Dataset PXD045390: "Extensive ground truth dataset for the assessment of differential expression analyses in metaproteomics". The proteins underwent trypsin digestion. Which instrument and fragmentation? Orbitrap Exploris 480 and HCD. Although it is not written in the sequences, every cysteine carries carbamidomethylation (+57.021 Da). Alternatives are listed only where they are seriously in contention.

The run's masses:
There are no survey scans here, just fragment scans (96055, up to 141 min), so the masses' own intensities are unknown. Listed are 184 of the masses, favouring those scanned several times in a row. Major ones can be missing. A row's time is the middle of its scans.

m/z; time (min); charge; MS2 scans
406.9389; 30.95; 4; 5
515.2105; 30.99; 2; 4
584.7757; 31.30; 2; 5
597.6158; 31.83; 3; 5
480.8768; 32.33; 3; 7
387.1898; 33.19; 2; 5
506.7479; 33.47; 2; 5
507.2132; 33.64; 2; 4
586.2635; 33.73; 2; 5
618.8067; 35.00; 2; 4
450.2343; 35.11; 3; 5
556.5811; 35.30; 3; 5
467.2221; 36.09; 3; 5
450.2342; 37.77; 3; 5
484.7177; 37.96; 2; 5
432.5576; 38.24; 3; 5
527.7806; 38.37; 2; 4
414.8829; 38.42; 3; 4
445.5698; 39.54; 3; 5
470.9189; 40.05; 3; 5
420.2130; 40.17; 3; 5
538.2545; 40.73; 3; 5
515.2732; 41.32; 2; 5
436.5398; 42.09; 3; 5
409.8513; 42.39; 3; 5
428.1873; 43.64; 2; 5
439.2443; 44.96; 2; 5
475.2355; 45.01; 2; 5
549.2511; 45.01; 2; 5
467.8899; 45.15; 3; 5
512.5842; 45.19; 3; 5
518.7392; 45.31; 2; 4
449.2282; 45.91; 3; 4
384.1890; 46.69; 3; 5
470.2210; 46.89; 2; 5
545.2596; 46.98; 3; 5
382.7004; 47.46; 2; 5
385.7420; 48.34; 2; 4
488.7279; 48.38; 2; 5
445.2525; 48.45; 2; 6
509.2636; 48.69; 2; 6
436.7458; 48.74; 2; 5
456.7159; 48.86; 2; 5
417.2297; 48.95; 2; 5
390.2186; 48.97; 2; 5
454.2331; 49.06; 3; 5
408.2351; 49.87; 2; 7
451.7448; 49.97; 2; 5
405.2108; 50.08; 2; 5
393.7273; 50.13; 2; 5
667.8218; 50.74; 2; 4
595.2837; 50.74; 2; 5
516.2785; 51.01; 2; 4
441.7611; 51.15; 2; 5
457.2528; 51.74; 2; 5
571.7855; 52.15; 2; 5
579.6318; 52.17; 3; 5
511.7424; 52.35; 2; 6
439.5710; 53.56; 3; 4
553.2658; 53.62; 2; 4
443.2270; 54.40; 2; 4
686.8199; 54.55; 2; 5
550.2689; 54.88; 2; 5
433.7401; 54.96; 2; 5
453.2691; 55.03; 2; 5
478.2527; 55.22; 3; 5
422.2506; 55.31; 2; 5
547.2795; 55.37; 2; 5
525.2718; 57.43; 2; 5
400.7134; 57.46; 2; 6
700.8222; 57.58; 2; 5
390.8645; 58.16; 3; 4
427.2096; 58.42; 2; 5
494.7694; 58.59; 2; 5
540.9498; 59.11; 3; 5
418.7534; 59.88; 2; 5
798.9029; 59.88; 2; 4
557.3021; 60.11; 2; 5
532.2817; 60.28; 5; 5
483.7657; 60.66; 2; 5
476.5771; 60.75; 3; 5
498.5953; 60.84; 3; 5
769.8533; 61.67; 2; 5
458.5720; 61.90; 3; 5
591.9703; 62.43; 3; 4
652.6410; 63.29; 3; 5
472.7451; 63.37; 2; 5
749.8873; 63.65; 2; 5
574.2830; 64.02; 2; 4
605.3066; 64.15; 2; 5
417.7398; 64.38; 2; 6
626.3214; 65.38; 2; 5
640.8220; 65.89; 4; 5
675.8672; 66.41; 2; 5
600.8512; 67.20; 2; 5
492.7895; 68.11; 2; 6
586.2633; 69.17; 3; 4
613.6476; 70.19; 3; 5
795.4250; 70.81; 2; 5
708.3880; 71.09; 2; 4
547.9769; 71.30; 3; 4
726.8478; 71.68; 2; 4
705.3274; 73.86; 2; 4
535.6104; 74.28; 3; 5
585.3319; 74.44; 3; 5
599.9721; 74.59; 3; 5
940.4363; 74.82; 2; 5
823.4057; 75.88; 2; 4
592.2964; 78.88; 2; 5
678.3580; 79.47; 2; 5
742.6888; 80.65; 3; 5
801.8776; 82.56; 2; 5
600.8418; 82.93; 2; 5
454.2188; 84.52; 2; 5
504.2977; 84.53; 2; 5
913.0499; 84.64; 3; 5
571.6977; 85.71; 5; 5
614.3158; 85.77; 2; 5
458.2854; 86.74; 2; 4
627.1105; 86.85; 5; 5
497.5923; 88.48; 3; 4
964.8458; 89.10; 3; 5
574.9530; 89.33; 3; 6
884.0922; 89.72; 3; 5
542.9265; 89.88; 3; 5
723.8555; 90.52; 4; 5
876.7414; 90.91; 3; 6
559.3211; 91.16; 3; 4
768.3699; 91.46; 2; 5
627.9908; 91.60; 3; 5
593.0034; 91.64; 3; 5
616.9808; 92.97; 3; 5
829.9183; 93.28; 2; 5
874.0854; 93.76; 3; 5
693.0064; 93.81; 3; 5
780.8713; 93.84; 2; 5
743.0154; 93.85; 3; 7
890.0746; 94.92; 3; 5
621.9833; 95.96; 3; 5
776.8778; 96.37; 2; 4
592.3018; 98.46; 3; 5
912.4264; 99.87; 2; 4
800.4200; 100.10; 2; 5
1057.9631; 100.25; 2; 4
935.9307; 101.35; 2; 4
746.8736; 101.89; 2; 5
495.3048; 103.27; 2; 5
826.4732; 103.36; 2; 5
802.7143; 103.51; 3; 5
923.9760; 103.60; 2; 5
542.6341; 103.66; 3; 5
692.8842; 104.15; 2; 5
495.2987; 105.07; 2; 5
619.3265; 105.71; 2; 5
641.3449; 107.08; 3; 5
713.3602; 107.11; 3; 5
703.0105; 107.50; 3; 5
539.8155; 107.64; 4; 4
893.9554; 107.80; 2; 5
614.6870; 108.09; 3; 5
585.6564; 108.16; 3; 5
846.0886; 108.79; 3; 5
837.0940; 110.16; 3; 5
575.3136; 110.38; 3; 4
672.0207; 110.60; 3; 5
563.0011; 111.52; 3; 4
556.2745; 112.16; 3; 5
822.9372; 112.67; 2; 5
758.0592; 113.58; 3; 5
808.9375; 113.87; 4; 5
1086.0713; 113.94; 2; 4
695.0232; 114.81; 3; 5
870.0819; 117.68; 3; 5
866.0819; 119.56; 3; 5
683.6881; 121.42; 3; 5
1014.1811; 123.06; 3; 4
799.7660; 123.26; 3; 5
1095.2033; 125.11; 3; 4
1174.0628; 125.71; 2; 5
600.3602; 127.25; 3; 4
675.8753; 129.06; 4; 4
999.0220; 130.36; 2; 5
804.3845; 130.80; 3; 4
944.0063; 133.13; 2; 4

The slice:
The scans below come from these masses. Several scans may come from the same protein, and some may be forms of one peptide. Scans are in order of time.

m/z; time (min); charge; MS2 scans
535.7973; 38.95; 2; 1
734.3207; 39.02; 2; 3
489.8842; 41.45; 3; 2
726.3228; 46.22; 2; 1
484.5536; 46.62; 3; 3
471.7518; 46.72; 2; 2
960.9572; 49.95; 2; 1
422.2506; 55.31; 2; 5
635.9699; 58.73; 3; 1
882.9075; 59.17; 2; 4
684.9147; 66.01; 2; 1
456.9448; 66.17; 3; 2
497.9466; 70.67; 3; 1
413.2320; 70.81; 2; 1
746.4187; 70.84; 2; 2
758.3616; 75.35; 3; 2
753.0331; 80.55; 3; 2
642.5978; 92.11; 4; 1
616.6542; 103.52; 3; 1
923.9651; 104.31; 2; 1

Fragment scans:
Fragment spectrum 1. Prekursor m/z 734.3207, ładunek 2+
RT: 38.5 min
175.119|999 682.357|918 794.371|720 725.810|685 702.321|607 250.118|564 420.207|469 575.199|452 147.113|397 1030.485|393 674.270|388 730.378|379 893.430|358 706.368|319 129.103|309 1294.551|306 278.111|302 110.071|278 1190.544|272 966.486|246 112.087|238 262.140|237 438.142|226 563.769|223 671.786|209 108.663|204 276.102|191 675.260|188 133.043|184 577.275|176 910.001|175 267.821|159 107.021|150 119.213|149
Call: NYCHVGM[Oxidation]AVGTDK, confident, 99%
Source protein: Dihydrolipoyllysine-residue succinyltransferase component of 2-oxoglutarate dehydrogenase complex (citM, Q1MAW6, Rhizobium johnstonii)
Peaks accounted for: H immonium = 110.07, y1-H2O = 129.10, C(cam) immonium = 133.04, y1 = 147.11, a2 = 250.12, y2 = 262.14, internal GM[Oxidation]A = 276.10, b2 = 278.11, y4 = 420.21, b3 = 438.14, b4 = 575.20, b5 = 674.27, p-CH4SO++ = 702.32, p-NH3++ = 725.81, y8 = 794.37, y9 = 893.43, y10 = 1030.49, y11 = 1190.54

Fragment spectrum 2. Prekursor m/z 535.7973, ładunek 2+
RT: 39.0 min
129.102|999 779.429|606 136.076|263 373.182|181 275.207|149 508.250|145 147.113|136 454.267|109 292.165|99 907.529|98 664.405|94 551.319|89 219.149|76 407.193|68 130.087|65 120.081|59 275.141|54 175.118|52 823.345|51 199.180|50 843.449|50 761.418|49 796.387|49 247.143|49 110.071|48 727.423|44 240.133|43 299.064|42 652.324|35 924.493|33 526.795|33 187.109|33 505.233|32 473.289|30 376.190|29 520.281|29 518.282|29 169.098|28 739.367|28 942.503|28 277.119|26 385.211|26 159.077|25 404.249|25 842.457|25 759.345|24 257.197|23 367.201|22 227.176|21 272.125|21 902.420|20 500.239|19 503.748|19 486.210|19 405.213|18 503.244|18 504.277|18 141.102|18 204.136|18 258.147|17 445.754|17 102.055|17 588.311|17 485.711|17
Call: YKDIFEKK, confident, 99%
Source protein: Dihydrolipoyllysine-residue succinyltransferase component of 2-oxoglutarate dehydrogenase complex (citM, Q1MAW6, Rhizobium johnstonii)
Peaks accounted for: E immonium = 102.06, F immonium = 120.08, y1-H2O = 129.10, y1-NH3 = 130.09, Y immonium = 136.08, y1 = 147.11, internal EK-H2O = 240.13, y2-H2O = 257.20, internal EK = 258.15, b2-NH3 = 275.14, y2 = 275.21, internal FE = 277.12, b2 = 292.17, y3 = 404.25, internal FEK = 405.21, b3 = 407.19, y7-NH3++ = 445.75, y7++ = 454.27, b4-NH3 = 503.24, internal DIFE = 505.23, b4 = 520.28, p-H2O++ = 526.80, y4 = 551.32, y5 = 664.41, y6-H2O = 761.42, y6 = 779.43, b6 = 796.39, y7 = 907.53, b7 = 924.49

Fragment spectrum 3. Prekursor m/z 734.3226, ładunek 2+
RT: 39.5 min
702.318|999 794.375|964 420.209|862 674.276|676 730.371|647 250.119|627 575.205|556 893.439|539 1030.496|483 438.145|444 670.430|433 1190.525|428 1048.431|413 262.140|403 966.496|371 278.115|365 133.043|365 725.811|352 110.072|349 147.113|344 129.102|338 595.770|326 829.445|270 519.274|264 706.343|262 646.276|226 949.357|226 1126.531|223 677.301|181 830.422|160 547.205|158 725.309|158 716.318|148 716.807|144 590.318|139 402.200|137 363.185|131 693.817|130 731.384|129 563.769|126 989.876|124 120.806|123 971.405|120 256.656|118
The same precursor as scan 1. Recurring here: scan 1's b5, y1, y2, y4, y8, y9, y10 and y11.
Call: NYCHVGM[Oxidation]AVGTDK, confident, 99%
Source protein: Dihydrolipoyllysine-residue succinyltransferase component of 2-oxoglutarate dehydrogenase complex (citM, Q1MAW6, Rhizobium johnstonii)
Peaks accounted for: H immonium = 110.07, y1-H2O = 129.10, C(cam) immonium = 133.04, y1 = 147.11, a2 = 250.12, y2 = 262.14, b2 = 278.12, y3 = 363.19, y4-H2O = 402.20, y4 = 420.21, b3 = 438.15, y5 = 519.27, a4 = 547.21, y11-CH4SO++ = 563.77, b4 = 575.21, y6 = 590.32, y11++ = 595.77, a5 = 646.28, b5 = 674.28, y12++ = 677.30, p-CH4SO++ = 702.32, p-H2O++ = 725.31, p-NH3++ = 725.81, y8-CH4SO = 730.37, y8 = 794.38, y9-CH4SO = 829.45, y9 = 893.44, b8 = 949.36, y10-CH4SO = 966.50, y10 = 1030.50, b9 = 1048.43, y11-CH4SO = 1126.53, y11 = 1190.53

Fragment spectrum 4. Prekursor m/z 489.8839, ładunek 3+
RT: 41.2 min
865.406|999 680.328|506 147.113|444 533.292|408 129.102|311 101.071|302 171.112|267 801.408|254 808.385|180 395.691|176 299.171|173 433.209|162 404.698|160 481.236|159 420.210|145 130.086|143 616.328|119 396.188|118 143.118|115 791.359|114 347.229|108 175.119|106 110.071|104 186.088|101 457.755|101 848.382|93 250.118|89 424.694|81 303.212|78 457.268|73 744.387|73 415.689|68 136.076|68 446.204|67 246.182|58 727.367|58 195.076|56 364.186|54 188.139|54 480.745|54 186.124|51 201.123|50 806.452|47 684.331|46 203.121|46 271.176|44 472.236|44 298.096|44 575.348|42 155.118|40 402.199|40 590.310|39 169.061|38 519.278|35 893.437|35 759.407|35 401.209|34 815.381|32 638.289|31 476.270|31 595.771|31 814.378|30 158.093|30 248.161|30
Same neutral mass as scan 3, in a different charge state, but 2 min later. Recurring here: that scan's y1, y4, y5, y6, y9 and y11++.
Call: NYCHVGM[Oxidation]AVGTDK, confident, 99%
Source protein: Dihydrolipoyllysine-residue succinyltransferase component of 2-oxoglutarate dehydrogenase complex (citM, Q1MAW6, Rhizobium johnstonii)
Peaks accounted for: H immonium = 110.07, y1-H2O = 129.10, y1-NH3 = 130.09, Y immonium = 136.08, y1 = 147.11, a2 = 250.12, y4-H2O = 402.20, y4 = 420.21, y5 = 519.28, y6 = 590.31, y11++ = 595.77, y9 = 893.44
Probably co-isolated: LGQM[Oxidation]GETVK (2+), giving b2 = 171.11, y2 = 246.18, b3 = 299.17, y3 = 347.23, b4 = 446.20, y4 = 476.27, y5 = 533.29, y6 = 680.33, y7 = 808.39, y8 = 865.41

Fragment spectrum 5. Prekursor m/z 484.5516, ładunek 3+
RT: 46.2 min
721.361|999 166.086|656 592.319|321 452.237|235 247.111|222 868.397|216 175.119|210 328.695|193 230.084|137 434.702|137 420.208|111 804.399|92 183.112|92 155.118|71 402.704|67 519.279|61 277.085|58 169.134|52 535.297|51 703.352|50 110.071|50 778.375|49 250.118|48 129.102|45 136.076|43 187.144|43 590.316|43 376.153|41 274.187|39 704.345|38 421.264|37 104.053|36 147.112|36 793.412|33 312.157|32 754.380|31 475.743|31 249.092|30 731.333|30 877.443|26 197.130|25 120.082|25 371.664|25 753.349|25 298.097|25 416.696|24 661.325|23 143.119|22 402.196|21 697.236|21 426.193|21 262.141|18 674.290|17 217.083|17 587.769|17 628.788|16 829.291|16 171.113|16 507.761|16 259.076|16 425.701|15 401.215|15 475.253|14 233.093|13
Compared with scan 1, this peptide measures about 15.99 Da lighter. Recurring here: scan 1's y1, y2 and y4. Moved by the same mass: scan 1's y8 to 778.38, y9 to 877.44.
Call: NYCHVGMAVGTDK, confident, 99%
Source protein: Dihydrolipoyllysine-residue succinyltransferase component of 2-oxoglutarate dehydrogenase complex (citM, Q1MAW6, Rhizobium johnstonii)
Peaks accounted for: M immonium = 104.05, H immonium = 110.07, y1-H2O = 129.10, Y immonium = 136.08, y1 = 147.11, a2 = 250.12, y2 = 262.14, y4-H2O = 402.20, y4 = 420.21, y10++ = 507.76, y5 = 519.28, y11++ = 587.77, y6 = 590.32, y7-H2O = 703.35, y7 = 721.36, y8 = 778.38, y9 = 877.44
Probably co-isolated: VM[Oxidation]EGNFVR (2+), giving y1 = 175.12, b2 = 247.11, y2 = 274.19, b3 = 376.15, y4 = 535.30, y5 = 592.32, y7 = 868.40

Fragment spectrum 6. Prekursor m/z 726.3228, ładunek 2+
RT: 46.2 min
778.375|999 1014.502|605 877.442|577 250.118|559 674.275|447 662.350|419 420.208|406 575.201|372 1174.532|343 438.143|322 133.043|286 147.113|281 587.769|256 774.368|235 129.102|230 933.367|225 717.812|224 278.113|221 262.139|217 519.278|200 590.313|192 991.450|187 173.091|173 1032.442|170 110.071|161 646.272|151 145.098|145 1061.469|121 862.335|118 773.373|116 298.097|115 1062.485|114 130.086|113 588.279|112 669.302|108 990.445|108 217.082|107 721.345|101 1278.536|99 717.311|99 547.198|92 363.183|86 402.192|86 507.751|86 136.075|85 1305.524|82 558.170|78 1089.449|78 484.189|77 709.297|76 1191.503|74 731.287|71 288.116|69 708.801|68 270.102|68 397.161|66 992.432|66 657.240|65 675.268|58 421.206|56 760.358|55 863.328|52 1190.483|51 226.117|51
Same neutral mass as scan 5, at another charge and at about the same time. Recurring here: scan 5's y4, y5, y6, y7, y8, y9, y10++ and y11++.
Call: NYCHVGMAVGTDK, confident, 99%
Source protein: Dihydrolipoyllysine-residue succinyltransferase component of 2-oxoglutarate dehydrogenase complex (citM, Q1MAW6, Rhizobium johnstonii)
Peaks accounted for: H immonium = 110.07, y1-H2O = 129.10, y1-NH3 = 130.09, C(cam) immonium = 133.04, Y immonium = 136.08, y1 = 147.11, internal TD = 217.08, a2 = 250.12, y2 = 262.14, internal CH-CO = 270.10, b2 = 278.11, internal CH = 298.10, y3 = 363.18, y4-H2O = 402.19, y4 = 420.21, b3 = 438.14, y10++ = 507.75, y5 = 519.28, b4-NH3 = 558.17, b4 = 575.20, y11++ = 587.77, y6 = 590.31, a5 = 646.27, b5-NH3 = 657.24, y12++ = 669.30, b5 = 674.28, p-H2O++ = 717.31, p-NH3++ = 717.81, y7 = 721.35, b6 = 731.29, y8-H2O = 760.36, y8 = 778.38, b7 = 862.34, y9 = 877.44, b8 = 933.37, y10 = 1014.50, b9 = 1032.44, a10 = 1061.47, b10 = 1089.45, y11 = 1174.53, b12 = 1305.52

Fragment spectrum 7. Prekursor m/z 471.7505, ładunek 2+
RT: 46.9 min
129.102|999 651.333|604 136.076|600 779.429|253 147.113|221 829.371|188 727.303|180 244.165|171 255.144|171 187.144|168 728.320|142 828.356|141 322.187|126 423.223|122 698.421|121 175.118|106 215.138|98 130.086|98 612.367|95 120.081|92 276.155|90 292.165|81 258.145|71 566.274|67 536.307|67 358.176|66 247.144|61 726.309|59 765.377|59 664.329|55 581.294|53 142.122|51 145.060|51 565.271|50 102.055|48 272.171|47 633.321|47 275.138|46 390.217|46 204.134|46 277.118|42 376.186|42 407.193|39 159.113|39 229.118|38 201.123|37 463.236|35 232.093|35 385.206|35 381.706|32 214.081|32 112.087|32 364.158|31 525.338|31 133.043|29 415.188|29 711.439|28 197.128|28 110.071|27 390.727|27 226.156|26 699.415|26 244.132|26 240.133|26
Relative to scan 2, this peptide measures about 128.09 Da lighter. Recurring here: scan 2's b2, b3 and y1. Shifted by that mass: that scan's y3 to 276.16 (y2 here), y4 to 423.22 (y3 here), y5 to 536.31 (y4 here), y6 to 651.33 (y5 here), y7 to 779.43 (y6 here).
Call: YKDIFEK, confident, 99%
Source protein: Dihydrolipoyllysine-residue succinyltransferase component of 2-oxoglutarate dehydrogenase complex (citM, Q1MAW6, Rhizobium johnstonii)
Peaks accounted for: E immonium = 102.06, F immonium = 120.08, y1-H2O = 129.10, y1-NH3 = 130.09, Y immonium = 136.08, y1 = 147.11, y2-H2O = 258.15, b2-NH3 = 275.14, y2 = 276.16, b2 = 292.17, internal DIF = 376.19, y6-NH3++ = 381.71, y6++ = 390.22, b3 = 407.19, y3 = 423.22, p-NH3++ = 463.24, y4 = 536.31, y5-H2O = 633.32, y5 = 651.33, y6 = 779.43
Probably co-isolated: SGSVSPLAPK (2+), giving b2 = 145.06, b3 = 232.09, y2 = 244.17, y5 = 525.34, y6 = 612.37, y7 = 711.44

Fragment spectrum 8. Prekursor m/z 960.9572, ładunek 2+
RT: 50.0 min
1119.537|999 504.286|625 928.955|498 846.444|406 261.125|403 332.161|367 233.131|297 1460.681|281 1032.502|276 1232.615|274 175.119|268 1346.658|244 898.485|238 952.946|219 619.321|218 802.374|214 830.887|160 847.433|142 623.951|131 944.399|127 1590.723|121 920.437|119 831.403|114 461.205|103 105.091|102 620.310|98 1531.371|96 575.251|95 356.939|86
Call: M[Oxidation]LAENNLSADQVDGSGKR, confident, 99%
Source protein: Dihydrolipoyllysine-residue succinyltransferase component of 2-oxoglutarate dehydrogenase complex (citM, Q1MAW6, Rhizobium johnstonii)
Peaks accounted for: y1 = 175.12, a2 = 233.13, b2 = 261.13, b3 = 332.16, b4 = 461.21, y5 = 504.29, b5 = 575.25, y6 = 619.32, b7 = 802.37, y16++ = 830.89, y8 = 846.44, p-CH4SO++ = 928.96, y10 = 1032.50, y11 = 1119.54, y12 = 1232.62, y13 = 1346.66, y14 = 1460.68

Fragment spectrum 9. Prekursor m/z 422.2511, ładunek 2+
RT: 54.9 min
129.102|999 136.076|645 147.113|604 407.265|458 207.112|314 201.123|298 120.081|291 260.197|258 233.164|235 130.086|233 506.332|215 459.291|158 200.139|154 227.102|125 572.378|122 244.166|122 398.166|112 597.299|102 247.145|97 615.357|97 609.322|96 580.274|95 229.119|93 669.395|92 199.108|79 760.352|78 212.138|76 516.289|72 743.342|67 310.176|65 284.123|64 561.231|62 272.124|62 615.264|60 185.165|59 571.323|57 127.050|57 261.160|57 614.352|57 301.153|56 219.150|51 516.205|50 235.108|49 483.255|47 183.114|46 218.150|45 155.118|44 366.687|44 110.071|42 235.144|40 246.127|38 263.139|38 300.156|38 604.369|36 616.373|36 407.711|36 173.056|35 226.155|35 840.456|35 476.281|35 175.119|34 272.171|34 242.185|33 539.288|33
Call: GDVIAAVAK, confident, 99%
Source protein: Dihydrolipoyllysine-residue succinyltransferase component of 2-oxoglutarate dehydrogenase complex (citM, Q1MAW6, Rhizobium johnstonii)
Peaks accounted for: y1-H2O = 129.10, y1-NH3 = 130.09, y1 = 147.11, b2 = 173.06, y2-NH3 = 201.12, y2 = 218.15, b3 = 272.12, y5 = 459.29, y6 = 572.38
Probably co-isolated: AKPEGNYVFIK (3+), giving b2 = 200.14, y2 = 260.20, y3 = 407.27, b5 = 483.26, y4 = 506.33, b6 = 597.30, y5 = 669.40, y7 = 840.46

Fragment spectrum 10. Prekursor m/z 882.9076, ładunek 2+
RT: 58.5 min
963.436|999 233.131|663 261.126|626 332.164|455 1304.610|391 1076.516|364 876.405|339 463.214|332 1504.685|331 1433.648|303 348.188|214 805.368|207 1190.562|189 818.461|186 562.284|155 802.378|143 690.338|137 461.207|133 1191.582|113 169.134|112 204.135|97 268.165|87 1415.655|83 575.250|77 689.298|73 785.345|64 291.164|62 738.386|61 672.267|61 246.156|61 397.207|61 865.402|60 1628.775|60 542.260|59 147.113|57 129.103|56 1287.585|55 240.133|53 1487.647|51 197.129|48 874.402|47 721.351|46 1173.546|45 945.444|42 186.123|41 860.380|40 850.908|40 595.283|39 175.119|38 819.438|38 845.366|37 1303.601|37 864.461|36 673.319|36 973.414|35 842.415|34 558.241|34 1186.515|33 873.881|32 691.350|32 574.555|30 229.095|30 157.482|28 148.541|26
Against scan 8, this peptide measures about 156.10 Da lighter. Shared peaks include that scan's b2, b3, b4, b5 and b7. Moved by the same mass: that scan's y5 to 348.19 (y4 here), y6 to 463.21 (y5 here), y8 to 690.34 (y7 here), y10 to 876.41 (y9 here), y11 to 963.44 (y10 here).
Call: M[Oxidation]LAENNLSADQVDGSGK, confident, 99%
Source protein: Dihydrolipoyllysine-residue succinyltransferase component of 2-oxoglutarate dehydrogenase complex (citM, Q1MAW6, Rhizobium johnstonii)
Peaks accounted for: y1-H2O = 129.10, y1 = 147.11, y2-H2O = 186.12, b2-CH4SO = 197.13, y2 = 204.14, internal NN = 229.10, a2 = 233.13, b2 = 261.13, b3-CH4SO = 268.17, y3 = 291.16, b3 = 332.16, y4 = 348.19, b4-CH4SO = 397.21, b4 = 461.21, y5 = 463.21, y6 = 562.28, b5 = 575.25, b6-NH3 = 672.27, y7-NH3 = 673.32, b6 = 689.30, y7 = 690.34, b7-NH3 = 785.35, b7 = 802.38, y8 = 805.37, p-CH4SO++ = 850.91, p-NH3++ = 874.40, y9 = 876.41, y10 = 963.44, y11 = 1076.52, y12-NH3 = 1173.55, b11-NH3 = 1186.52, y12 = 1190.56, y13-NH3 = 1287.59, y13 = 1304.61, y14-H2O = 1415.66, y14 = 1433.65, y15-NH3 = 1487.65, y15 = 1504.69

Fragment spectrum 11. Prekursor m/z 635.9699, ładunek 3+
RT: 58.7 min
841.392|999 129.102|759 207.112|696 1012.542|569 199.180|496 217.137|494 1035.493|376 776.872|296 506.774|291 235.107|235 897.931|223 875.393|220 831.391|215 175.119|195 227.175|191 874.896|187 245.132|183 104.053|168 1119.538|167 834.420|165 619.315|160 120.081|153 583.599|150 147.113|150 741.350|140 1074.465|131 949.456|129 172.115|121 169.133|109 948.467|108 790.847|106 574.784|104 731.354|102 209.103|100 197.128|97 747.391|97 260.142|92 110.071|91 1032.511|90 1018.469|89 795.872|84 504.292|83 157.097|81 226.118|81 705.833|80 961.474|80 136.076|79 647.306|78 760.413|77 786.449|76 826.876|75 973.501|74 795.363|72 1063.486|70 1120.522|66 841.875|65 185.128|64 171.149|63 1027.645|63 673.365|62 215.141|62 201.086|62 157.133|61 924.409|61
Compared with scan 8, the neutral mass is about 15.01 Da lighter. Shared peaks include scan 8's y1, y5, y6, y10 and y11.
Call: MLAEN[Deamidated]NLSADQVDGSGKR, tentative, 50%; MLAENN[Deamidated]LSADQVDGSGKR, tentative, 45%
Positional isomers that this scan does not fully resolve.
Source protein: Dihydrolipoyllysine-residue succinyltransferase component of 2-oxoglutarate dehydrogenase complex (citM, Q1MAW6, Rhizobium johnstonii)
Peaks accounted for under the best match: M immonium = 104.05, y1 = 175.12, a2 = 217.14, b2 = 245.13, y5 = 504.29, y6 = 619.32, y14++ = 731.35, y15++ = 795.87, y16++ = 831.39, y9 = 961.47, y10 = 1032.51, y11 = 1119.54

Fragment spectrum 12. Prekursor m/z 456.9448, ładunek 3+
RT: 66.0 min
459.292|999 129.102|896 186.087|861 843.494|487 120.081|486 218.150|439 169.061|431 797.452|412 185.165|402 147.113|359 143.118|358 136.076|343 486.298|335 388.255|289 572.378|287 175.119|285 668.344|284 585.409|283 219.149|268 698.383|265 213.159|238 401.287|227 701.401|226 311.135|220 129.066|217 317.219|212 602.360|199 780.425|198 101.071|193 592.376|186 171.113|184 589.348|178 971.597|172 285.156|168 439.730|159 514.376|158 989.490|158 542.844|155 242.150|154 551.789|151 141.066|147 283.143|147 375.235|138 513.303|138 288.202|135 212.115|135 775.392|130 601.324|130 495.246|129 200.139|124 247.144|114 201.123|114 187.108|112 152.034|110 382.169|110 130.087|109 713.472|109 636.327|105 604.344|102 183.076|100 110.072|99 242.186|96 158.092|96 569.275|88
Against scan 9, the neutral mass is about 525.32 Da heavier. Shared peaks include scan 9's y1, y2, y5 and y6. Shifted by that mass: scan 9's b2 to 698.38 (b7 here), b3 to 797.45 (b8 here).
Call: GQVLKGDVIAAVAK, confident, 99%
Source protein: Dihydrolipoyllysine-residue succinyltransferase component of 2-oxoglutarate dehydrogenase complex (citM, Q1MAW6, Rhizobium johnstonii)
Peaks accounted for: Q immonium = 101.07, y1-H2O = 129.10, y1-NH3 = 130.09, internal AV-CO = 143.12, y1 = 147.11, a2 = 158.09, b2-NH3 = 169.06, internal AV = 171.11, internal VL-CO = 185.17, b2 = 186.09, y2-H2O = 200.14, y2-NH3 = 201.12, internal VL = 213.16, y2 = 218.15, internal AAV = 242.15, internal LK = 242.19, b3 = 285.16, y3 = 317.22, y4 = 388.26, y5 = 459.29, y10++ = 486.30, y11++ = 542.84, y6 = 572.38, y12++ = 592.38, b7 = 698.38, b8-NH3 = 780.43, b8 = 797.45, y9 = 843.49, y10 = 971.60

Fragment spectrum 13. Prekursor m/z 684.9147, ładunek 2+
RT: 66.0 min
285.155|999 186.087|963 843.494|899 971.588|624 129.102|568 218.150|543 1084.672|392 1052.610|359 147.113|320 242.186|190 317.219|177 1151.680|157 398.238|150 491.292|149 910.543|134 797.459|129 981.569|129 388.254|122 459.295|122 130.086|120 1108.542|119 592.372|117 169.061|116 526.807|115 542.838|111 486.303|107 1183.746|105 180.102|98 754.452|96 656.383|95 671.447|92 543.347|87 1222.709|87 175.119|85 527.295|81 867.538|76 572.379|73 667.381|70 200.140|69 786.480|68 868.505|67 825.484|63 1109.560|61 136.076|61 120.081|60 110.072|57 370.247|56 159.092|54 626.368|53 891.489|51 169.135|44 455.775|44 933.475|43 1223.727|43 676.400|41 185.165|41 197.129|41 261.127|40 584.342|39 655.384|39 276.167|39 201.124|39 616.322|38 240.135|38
Same neutral mass as scan 12, in a different charge state and at about the same time. Shared peaks include scan 12's y4, y5, y6, y9, y10, y10++, y11++ and y12++.
Call: GQVLKGDVIAAVAK, confident, 99%
Source protein: Dihydrolipoyllysine-residue succinyltransferase component of 2-oxoglutarate dehydrogenase complex (citM, Q1MAW6, Rhizobium johnstonii)
Peaks accounted for: y1-H2O = 129.10, y1-NH3 = 130.09, y1 = 147.11, b2-NH3 = 169.06, b2 = 186.09, y2-H2O = 200.14, y2-NH3 = 201.12, y2 = 218.15, internal LK = 242.19, b3 = 285.16, y3 = 317.22, y4-H2O = 370.25, y4 = 388.25, b4 = 398.24, b9++ = 455.78, y5 = 459.30, y10++ = 486.30, b10++ = 491.29, b11++ = 526.81, y11++ = 542.84, y6 = 572.38, y12++ = 592.37, y7 = 671.45, p-NH3++ = 676.40, y8 = 786.48, b8 = 797.46, y9-H2O = 825.48, y9 = 843.49, b9 = 910.54, y10 = 971.59, b10 = 981.57, b11 = 1052.61, y11 = 1084.67, b12 = 1151.68, y12 = 1183.75, b13 = 1222.71

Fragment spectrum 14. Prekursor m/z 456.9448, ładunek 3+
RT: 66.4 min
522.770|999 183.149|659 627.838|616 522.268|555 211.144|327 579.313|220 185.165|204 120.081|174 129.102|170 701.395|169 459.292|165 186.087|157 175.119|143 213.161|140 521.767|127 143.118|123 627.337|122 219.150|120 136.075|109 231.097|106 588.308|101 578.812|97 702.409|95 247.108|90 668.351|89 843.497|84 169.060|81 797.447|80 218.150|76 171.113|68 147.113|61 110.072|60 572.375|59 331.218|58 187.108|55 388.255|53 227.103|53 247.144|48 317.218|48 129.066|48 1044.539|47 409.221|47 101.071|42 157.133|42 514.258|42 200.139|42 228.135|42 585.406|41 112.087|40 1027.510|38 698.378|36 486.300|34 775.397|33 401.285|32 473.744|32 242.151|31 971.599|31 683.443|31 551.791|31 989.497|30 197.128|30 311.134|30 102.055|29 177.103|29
The same precursor as scan 12 and at about the same time. Recurring here: that scan's y2, y3, y4, y5, y6, y9, y10 and y10++.
Call: GQVLKGDVIAAVAK, fairly confident, 90%
Source protein: Dihydrolipoyllysine-residue succinyltransferase component of 2-oxoglutarate dehydrogenase complex (citM, Q1MAW6, Rhizobium johnstonii)
Peaks accounted for: Q immonium = 101.07, y1-H2O = 129.10, y1 = 147.11, b2-NH3 = 169.06, b2 = 186.09, y2-H2O = 200.14, y2 = 218.15, y3 = 317.22, y4 = 388.26, y5 = 459.29, y10++ = 486.30, y6 = 572.38, b7 = 698.38, b8 = 797.45, y9 = 843.50, y10 = 971.60

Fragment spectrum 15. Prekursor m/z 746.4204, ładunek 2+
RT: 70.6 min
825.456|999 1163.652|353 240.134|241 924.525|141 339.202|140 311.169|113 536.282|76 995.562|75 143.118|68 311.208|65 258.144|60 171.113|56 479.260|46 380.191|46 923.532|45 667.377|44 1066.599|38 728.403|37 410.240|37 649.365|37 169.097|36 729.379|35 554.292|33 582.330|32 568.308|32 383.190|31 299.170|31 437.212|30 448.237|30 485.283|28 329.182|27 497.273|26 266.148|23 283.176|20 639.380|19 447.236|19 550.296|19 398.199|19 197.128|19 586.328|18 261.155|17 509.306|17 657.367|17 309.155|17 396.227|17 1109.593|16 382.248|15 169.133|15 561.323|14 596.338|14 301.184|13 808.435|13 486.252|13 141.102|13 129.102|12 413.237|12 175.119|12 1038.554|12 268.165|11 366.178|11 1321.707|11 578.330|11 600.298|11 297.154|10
Call: GISAPAAVPAATPAAAR, fairly confident, 95%
Source protein: Dihydrolipoyllysine-residue succinyltransferase component of 2-oxoglutarate dehydrogenase complex (citM, Q1MAW6, Rhizobium johnstonii)
Peaks accounted for: internal AP-CO = 141.10, a2 = 143.12, internal AP = 169.10, internal VP-CO = 169.13, b2 = 171.11, y1 = 175.12, internal VP = 197.13, b3-H2O = 240.13, b3 = 258.14, internal AVP = 268.17, a4 = 301.18, b4-H2O = 311.17, b4 = 329.18, internal PAAV = 339.20, b6-H2O = 479.26, y5 = 485.28, b6 = 497.27, b7-H2O = 550.30, b7 = 568.31, y13++ = 582.33, y6 = 586.33, a8 = 639.38, b8-H2O = 649.37, y7 = 657.37, b8 = 667.38, y8 = 728.40, y9-NH3 = 808.44, y9 = 825.46, y10 = 924.53, y11 = 995.56, y12 = 1066.60, y13 = 1163.65

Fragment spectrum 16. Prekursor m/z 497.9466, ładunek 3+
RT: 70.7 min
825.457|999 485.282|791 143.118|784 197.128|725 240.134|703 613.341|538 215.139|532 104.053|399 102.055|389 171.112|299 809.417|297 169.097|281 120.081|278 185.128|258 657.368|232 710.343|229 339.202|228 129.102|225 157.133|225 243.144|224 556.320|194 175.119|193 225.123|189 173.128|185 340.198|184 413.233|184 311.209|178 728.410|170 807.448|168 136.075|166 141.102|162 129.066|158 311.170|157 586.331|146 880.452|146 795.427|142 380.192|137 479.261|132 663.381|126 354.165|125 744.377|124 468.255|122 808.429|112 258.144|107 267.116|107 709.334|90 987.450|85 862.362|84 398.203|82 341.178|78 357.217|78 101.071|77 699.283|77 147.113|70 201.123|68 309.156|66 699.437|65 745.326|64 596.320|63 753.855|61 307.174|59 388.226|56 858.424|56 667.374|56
Call: GISAPAVAPAATPAAAR, fairly confident, 85%; something else, doubtful, 15%
Peaks accounted for: internal AP-CO = 141.10, a2 = 143.12, internal AP = 169.10, b2 = 171.11, internal IS-CO = 173.13, y1 = 175.12, internal IS = 201.12, b3-H2O = 240.13, y5++ = 243.14, b3 = 258.14, b4-H2O = 311.17, internal APAV = 339.20, y4 = 388.23, y9++ = 413.23, y5-NH3 = 468.26, b6-H2O = 479.26, y5 = 485.28, y6 = 586.33, y7 = 657.37, b8 = 667.37, y8 = 728.41, y9-H2O = 807.45, y9-NH3 = 808.43, y9 = 825.46

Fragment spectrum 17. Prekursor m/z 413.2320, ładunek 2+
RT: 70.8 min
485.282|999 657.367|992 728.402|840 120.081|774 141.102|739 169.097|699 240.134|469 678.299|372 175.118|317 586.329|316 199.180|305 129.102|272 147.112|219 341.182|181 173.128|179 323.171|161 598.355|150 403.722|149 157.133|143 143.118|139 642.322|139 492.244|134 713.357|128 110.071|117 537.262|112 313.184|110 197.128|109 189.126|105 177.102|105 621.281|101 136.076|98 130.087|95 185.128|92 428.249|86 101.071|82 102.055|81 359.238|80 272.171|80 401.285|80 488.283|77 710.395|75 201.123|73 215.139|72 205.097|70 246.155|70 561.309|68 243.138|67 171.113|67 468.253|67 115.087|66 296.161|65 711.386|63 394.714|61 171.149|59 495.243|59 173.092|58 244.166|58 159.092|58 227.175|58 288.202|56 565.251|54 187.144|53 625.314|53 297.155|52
Relative to scan 16, the neutral mass is about 666.37 Da lighter. Recurring here: that scan's y1, y5, y6, y7 and y8.
Call: PAATPAAAR, confident, 99%
Source protein: Dihydrolipoyllysine-residue succinyltransferase component of 2-oxoglutarate dehydrogenase complex (citM, Q1MAW6, Rhizobium johnstonii)
Peaks accounted for: a2 = 141.10, b2 = 169.10, internal AT = 173.09, y1 = 175.12, b3 = 240.13, y2 = 246.16, a4 = 313.18, b4-H2O = 323.17, b4 = 341.18, y5-NH3 = 468.25, y5 = 485.28, y6 = 586.33, y7 = 657.37, y8-H2O = 710.40, y8 = 728.40

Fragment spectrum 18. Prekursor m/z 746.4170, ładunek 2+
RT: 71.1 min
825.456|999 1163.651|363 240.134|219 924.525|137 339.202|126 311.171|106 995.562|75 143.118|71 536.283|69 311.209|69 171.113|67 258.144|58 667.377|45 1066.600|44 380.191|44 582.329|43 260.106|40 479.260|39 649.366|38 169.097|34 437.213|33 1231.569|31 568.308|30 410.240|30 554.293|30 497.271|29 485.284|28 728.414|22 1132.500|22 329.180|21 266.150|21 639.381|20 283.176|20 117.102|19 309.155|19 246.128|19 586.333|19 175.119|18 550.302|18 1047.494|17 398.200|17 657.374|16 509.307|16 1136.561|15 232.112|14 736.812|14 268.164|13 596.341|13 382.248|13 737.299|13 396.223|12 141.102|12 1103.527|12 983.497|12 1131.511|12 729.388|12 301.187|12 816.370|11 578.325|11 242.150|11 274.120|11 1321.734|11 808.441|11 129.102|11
The same precursor as scan 15 and at about the same time. Shared peaks include that scan's y6, y7, y9, y10, y11, y12, y13 and y13++.
Call: GISAPAAVPAATPAAAR, confident, 99%
Source protein: Dihydrolipoyllysine-residue succinyltransferase component of 2-oxoglutarate dehydrogenase complex (citM, Q1MAW6, Rhizobium johnstonii)
Peaks accounted for: internal AP-CO = 141.10, a2 = 143.12, internal AP = 169.10, b2 = 171.11, y1 = 175.12, b3-H2O = 240.13, internal AAV = 242.15, b3 = 258.14, internal AVP = 268.16, a4 = 301.19, b4-H2O = 311.17, b4 = 329.18, internal PAAV = 339.20, b6-H2O = 479.26, y5 = 485.28, b6 = 497.27, b7-H2O = 550.30, b7 = 568.31, y13++ = 582.33, y6 = 586.33, a8 = 639.38, b8-H2O = 649.37, y7 = 657.37, b8 = 667.38, y9 = 825.46, y10 = 924.53, y11 = 995.56, y12 = 1066.60, y13 = 1163.65

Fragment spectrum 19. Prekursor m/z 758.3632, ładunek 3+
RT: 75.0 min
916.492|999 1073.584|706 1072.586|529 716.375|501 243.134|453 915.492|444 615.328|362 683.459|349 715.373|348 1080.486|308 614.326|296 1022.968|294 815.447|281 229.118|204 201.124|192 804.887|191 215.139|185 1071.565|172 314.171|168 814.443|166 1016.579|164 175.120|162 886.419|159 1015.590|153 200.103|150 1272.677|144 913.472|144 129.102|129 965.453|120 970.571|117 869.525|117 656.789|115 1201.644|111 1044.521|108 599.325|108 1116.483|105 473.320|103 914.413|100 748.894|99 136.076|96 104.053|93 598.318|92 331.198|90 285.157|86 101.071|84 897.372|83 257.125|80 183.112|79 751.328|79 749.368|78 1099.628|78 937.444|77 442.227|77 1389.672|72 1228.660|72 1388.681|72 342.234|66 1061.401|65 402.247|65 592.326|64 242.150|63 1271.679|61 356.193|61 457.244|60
Call: LKDAQNTAAMLTTYNEVDM[Oxidation]K, fairly confident, 90%
Source protein: Dihydrolipoyllysine-residue succinyltransferase component of 2-oxoglutarate dehydrogenase complex (citM, Q1MAW6, Rhizobium johnstonii)
Peaks accounted for: Q immonium = 101.07, M immonium = 104.05, y1-H2O = 129.10, Y immonium = 136.08, b9++ = 457.24, y6 = 751.33, y7-NH3 = 897.37, b9 = 913.47, y16-H2O++ = 914.41, b10 = 1044.52, y19++ = 1080.49, y9 = 1116.48
Probably co-isolated: LEAQGVTVTPDNLR (2+), giving y1 = 175.12, b2 = 243.13, b3 = 314.17, y3 = 402.25, b4 = 442.23, b6 = 598.32, y5 = 614.33, y6 = 715.37, y7 = 814.44, y8 = 915.49

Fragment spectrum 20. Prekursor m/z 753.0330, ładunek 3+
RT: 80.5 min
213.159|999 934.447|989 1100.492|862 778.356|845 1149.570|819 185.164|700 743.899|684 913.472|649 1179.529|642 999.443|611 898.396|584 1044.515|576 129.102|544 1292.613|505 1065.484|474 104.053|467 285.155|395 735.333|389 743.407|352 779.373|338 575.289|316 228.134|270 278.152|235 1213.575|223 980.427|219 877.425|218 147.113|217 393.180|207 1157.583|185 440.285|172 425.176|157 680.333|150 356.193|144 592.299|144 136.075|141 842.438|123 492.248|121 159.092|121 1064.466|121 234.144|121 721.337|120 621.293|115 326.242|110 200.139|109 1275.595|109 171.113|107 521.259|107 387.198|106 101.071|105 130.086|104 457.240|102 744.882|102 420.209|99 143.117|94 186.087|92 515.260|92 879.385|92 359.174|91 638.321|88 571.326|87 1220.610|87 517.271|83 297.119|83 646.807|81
Against scan 19, this peptide measures about 15.99 Da lighter. Shared peaks include that scan's b9, b9++ and b10. Moved by the same mass: scan 19's y6 to 735.33, y9 to 1100.49.
Call: LKDAQNTAAMLTTYNEVDMK, confident, 99%
Source protein: Dihydrolipoyllysine-residue succinyltransferase component of 2-oxoglutarate dehydrogenase complex (citM, Q1MAW6, Rhizobium johnstonii)
Peaks accounted for: Q immonium = 101.07, M immonium = 104.05, y1-H2O = 129.10, y1-NH3 = 130.09, Y immonium = 136.08, y1 = 147.11, y2 = 278.15, y3 = 393.18, b9++ = 457.24, y4 = 492.25, y5 = 621.29, y6 = 735.33, b8 = 842.44, y7 = 898.40, b9 = 913.47, y8 = 999.44, b10 = 1044.52, y9 = 1100.49, y10 = 1213.58
Probably co-isolated: IVINMGVGEATADSK (2+), giving b2 = 213.16, y2 = 234.14, b3 = 326.24, y4 = 420.21, b4 = 440.29, y5 = 521.26, b5 = 571.33, y7 = 721.34, y8 = 778.36, y9 = 877.43, y10 = 934.45, y11 = 1065.48, y12 = 1179.53, y13 = 1292.61

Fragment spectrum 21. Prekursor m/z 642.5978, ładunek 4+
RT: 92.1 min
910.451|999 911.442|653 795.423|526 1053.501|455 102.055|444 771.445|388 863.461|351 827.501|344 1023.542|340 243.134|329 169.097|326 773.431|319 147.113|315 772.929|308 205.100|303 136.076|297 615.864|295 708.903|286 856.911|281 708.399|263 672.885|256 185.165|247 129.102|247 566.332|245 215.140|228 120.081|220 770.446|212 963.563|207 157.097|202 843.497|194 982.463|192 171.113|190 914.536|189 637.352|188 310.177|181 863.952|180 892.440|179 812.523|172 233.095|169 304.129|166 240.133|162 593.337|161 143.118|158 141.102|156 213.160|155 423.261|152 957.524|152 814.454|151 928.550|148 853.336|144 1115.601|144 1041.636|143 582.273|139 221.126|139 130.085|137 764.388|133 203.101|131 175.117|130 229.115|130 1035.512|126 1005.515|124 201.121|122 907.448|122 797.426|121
Call: AVTHALKELPAVNAEIDGTDVIYK, confident, 99%
Source protein: Dihydrolipoyllysine-residue succinyltransferase component of 2-oxoglutarate dehydrogenase complex (citM, Q1MAW6, Rhizobium johnstonii)
Peaks accounted for: E immonium = 102.06, y1-H2O = 129.10, y1-NH3 = 130.09, Y immonium = 136.08, a2 = 143.12, y1 = 147.11, b2 = 171.11, y2 = 310.18, y3 = 423.26, b11++ = 566.33, b6 = 593.34, b12++ = 615.86, y5 = 637.35, b13++ = 672.89, b14++ = 708.40, b14++ isotope = 708.90, b15++ = 772.93, b15++ isotope = 773.43, y7 = 795.42, y8-H2O = 892.44, y8 = 910.45, b9 = 963.56, y9-H2O = 1005.52, y9 = 1023.54

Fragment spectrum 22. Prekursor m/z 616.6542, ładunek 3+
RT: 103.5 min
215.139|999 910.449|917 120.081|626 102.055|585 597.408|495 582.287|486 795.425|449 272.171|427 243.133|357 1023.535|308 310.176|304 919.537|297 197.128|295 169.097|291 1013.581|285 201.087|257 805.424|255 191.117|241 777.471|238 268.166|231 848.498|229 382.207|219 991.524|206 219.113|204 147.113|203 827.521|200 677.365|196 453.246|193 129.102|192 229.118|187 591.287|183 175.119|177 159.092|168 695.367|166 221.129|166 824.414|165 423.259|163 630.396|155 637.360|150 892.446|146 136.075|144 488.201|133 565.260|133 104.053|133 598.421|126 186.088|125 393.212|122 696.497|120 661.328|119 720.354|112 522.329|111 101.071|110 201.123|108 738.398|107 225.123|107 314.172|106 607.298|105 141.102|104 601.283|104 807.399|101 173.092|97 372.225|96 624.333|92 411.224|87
Call: ELPAVNAEIDGTDVIYK at M+1, confident, 99%
Source protein: Dihydrolipoyllysine-residue succinyltransferase component of 2-oxoglutarate dehydrogenase complex (citM, Q1MAW6, Rhizobium johnstonii)
Peaks accounted for: a1 = 102.06, y1-H2O = 129.10, Y immonium = 136.08, internal PA-CO = 141.10, y1 = 147.11, internal PA = 169.10, internal AE-CO = 173.09, internal NA = 186.09, internal AE = 201.09, internal ID-CO = 201.12, a2 = 215.14, b2-H2O = 225.12, internal ID = 229.12, b2 = 243.13, internal PAV = 268.17, y2 = 310.18, internal AEI = 314.17, internal PAVN = 382.21, b4-H2O = 393.21, b4 = 411.22, y3 = 423.26, internal PAVNA = 453.25, y4 = 522.33, internal PAVNAE = 582.29, b6 = 624.33, y5 = 637.36, b7-H2O = 677.37, b7 = 695.37, y6 = 738.40, y7 = 795.43, b8 = 824.41, y8-H2O = 892.45, y8 = 910.45, y9 = 1023.54

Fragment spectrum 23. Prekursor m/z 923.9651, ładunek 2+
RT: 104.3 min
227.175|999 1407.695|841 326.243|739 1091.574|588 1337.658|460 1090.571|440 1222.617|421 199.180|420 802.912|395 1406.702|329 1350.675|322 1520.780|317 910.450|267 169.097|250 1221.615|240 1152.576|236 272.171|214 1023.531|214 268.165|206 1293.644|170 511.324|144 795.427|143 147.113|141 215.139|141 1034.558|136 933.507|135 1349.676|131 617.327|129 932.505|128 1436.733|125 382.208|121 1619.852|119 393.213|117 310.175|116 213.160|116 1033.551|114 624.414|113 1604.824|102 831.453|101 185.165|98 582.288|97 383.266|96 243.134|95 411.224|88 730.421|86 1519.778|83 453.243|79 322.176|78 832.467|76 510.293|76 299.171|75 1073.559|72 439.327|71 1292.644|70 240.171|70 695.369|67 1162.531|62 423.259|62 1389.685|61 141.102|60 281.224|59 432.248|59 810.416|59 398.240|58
Against scan 21, this peptide measures about 720.45 Da lighter. The peaks in common include scan 21's y1, y2, y3, y7, y8 and y9.
Call: ELPAVNAEIDGTDVIYK, fairly confident, 90%
Source protein: Dihydrolipoyllysine-residue succinyltransferase component of 2-oxoglutarate dehydrogenase complex (citM, Q1MAW6, Rhizobium johnstonii)
Peaks accounted for: y1 = 147.11, a2 = 215.14, b2 = 243.13, internal PAV = 268.17, y2 = 310.18, b3-H2O = 322.18, internal PAVN = 382.21, b4-H2O = 393.21, b4 = 411.22, y3 = 423.26, internal PAVNA = 453.24, b5 = 510.29, internal PAVNAE = 582.29, b7 = 695.37, y7 = 795.43, y15++ = 802.91, y8 = 910.45, y9 = 1023.53, y10 = 1152.58, y12 = 1337.66, y13 = 1436.73, b15-H2O = 1519.78, y15 = 1604.82
Probably co-isolated: IIVLGGAMGTTTLNADAVK (2+), giving b2 = 227.18, b3 = 326.24, y4 = 432.25, b4 = 439.33, y6 = 617.33, y8 = 831.45, y9 = 932.51, y10 = 1033.55, y11 = 1090.57, y12 = 1221.62, y13 = 1292.64, y14 = 1349.68, y15 = 1406.70

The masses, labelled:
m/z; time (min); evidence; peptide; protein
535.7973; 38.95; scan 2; YKDIFEKK; citM
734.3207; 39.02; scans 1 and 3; NYCHVGM[Oxidation]AVGTDK; citM
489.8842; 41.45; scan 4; NYCHVGM[Oxidation]AVGTDK; citM
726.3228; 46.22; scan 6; NYCHVGMAVGTDK; citM
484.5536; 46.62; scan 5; NYCHVGMAVGTDK; citM
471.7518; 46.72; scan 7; YKDIFEK; citM
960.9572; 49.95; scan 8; M[Oxidation]LAENNLSADQVDGSGKR; citM
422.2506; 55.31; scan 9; GDVIAAVAK; citM
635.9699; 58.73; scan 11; MLAEN[Deamidated]NLSADQVDGSGKR (site uncertain); citM
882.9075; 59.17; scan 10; M[Oxidation]LAENNLSADQVDGSGK; citM
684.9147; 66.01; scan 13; GQVLKGDVIAAVAK; citM
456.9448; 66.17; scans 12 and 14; GQVLKGDVIAAVAK; citM
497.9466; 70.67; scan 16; GISAPAVAPAATPAAAR; -
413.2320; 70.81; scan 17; PAATPAAAR; citM
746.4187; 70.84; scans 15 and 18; GISAPAAVPAATPAAAR; citM
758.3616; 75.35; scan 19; LKDAQNTAAMLTTYNEVDM[Oxidation]K; citM
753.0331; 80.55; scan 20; LKDAQNTAAMLTTYNEVDMK; citM
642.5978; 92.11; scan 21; AVTHALKELPAVNAEIDGTDVIYK; citM
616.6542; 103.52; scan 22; ELPAVNAEIDGTDVIYK at M+1; citM
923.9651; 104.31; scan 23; ELPAVNAEIDGTDVIYK; citM

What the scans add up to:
- Scans 1, 2, 3, 4, 5, 6, 7, 8, 9, 10, 11, 12, 13, 14, 15, 17, 18, 19, 20, 21, 22 and 23: 12 peptides of Dihydrolipoyllysine-residue succinyltransferase component of 2-oxoglutarate dehydrogenase complex (citM, Q1MAW6, Rhizobium johnstonii). These scans cover residues 137-185, 212-231, 240-247 and 261-297 of its 425 residues.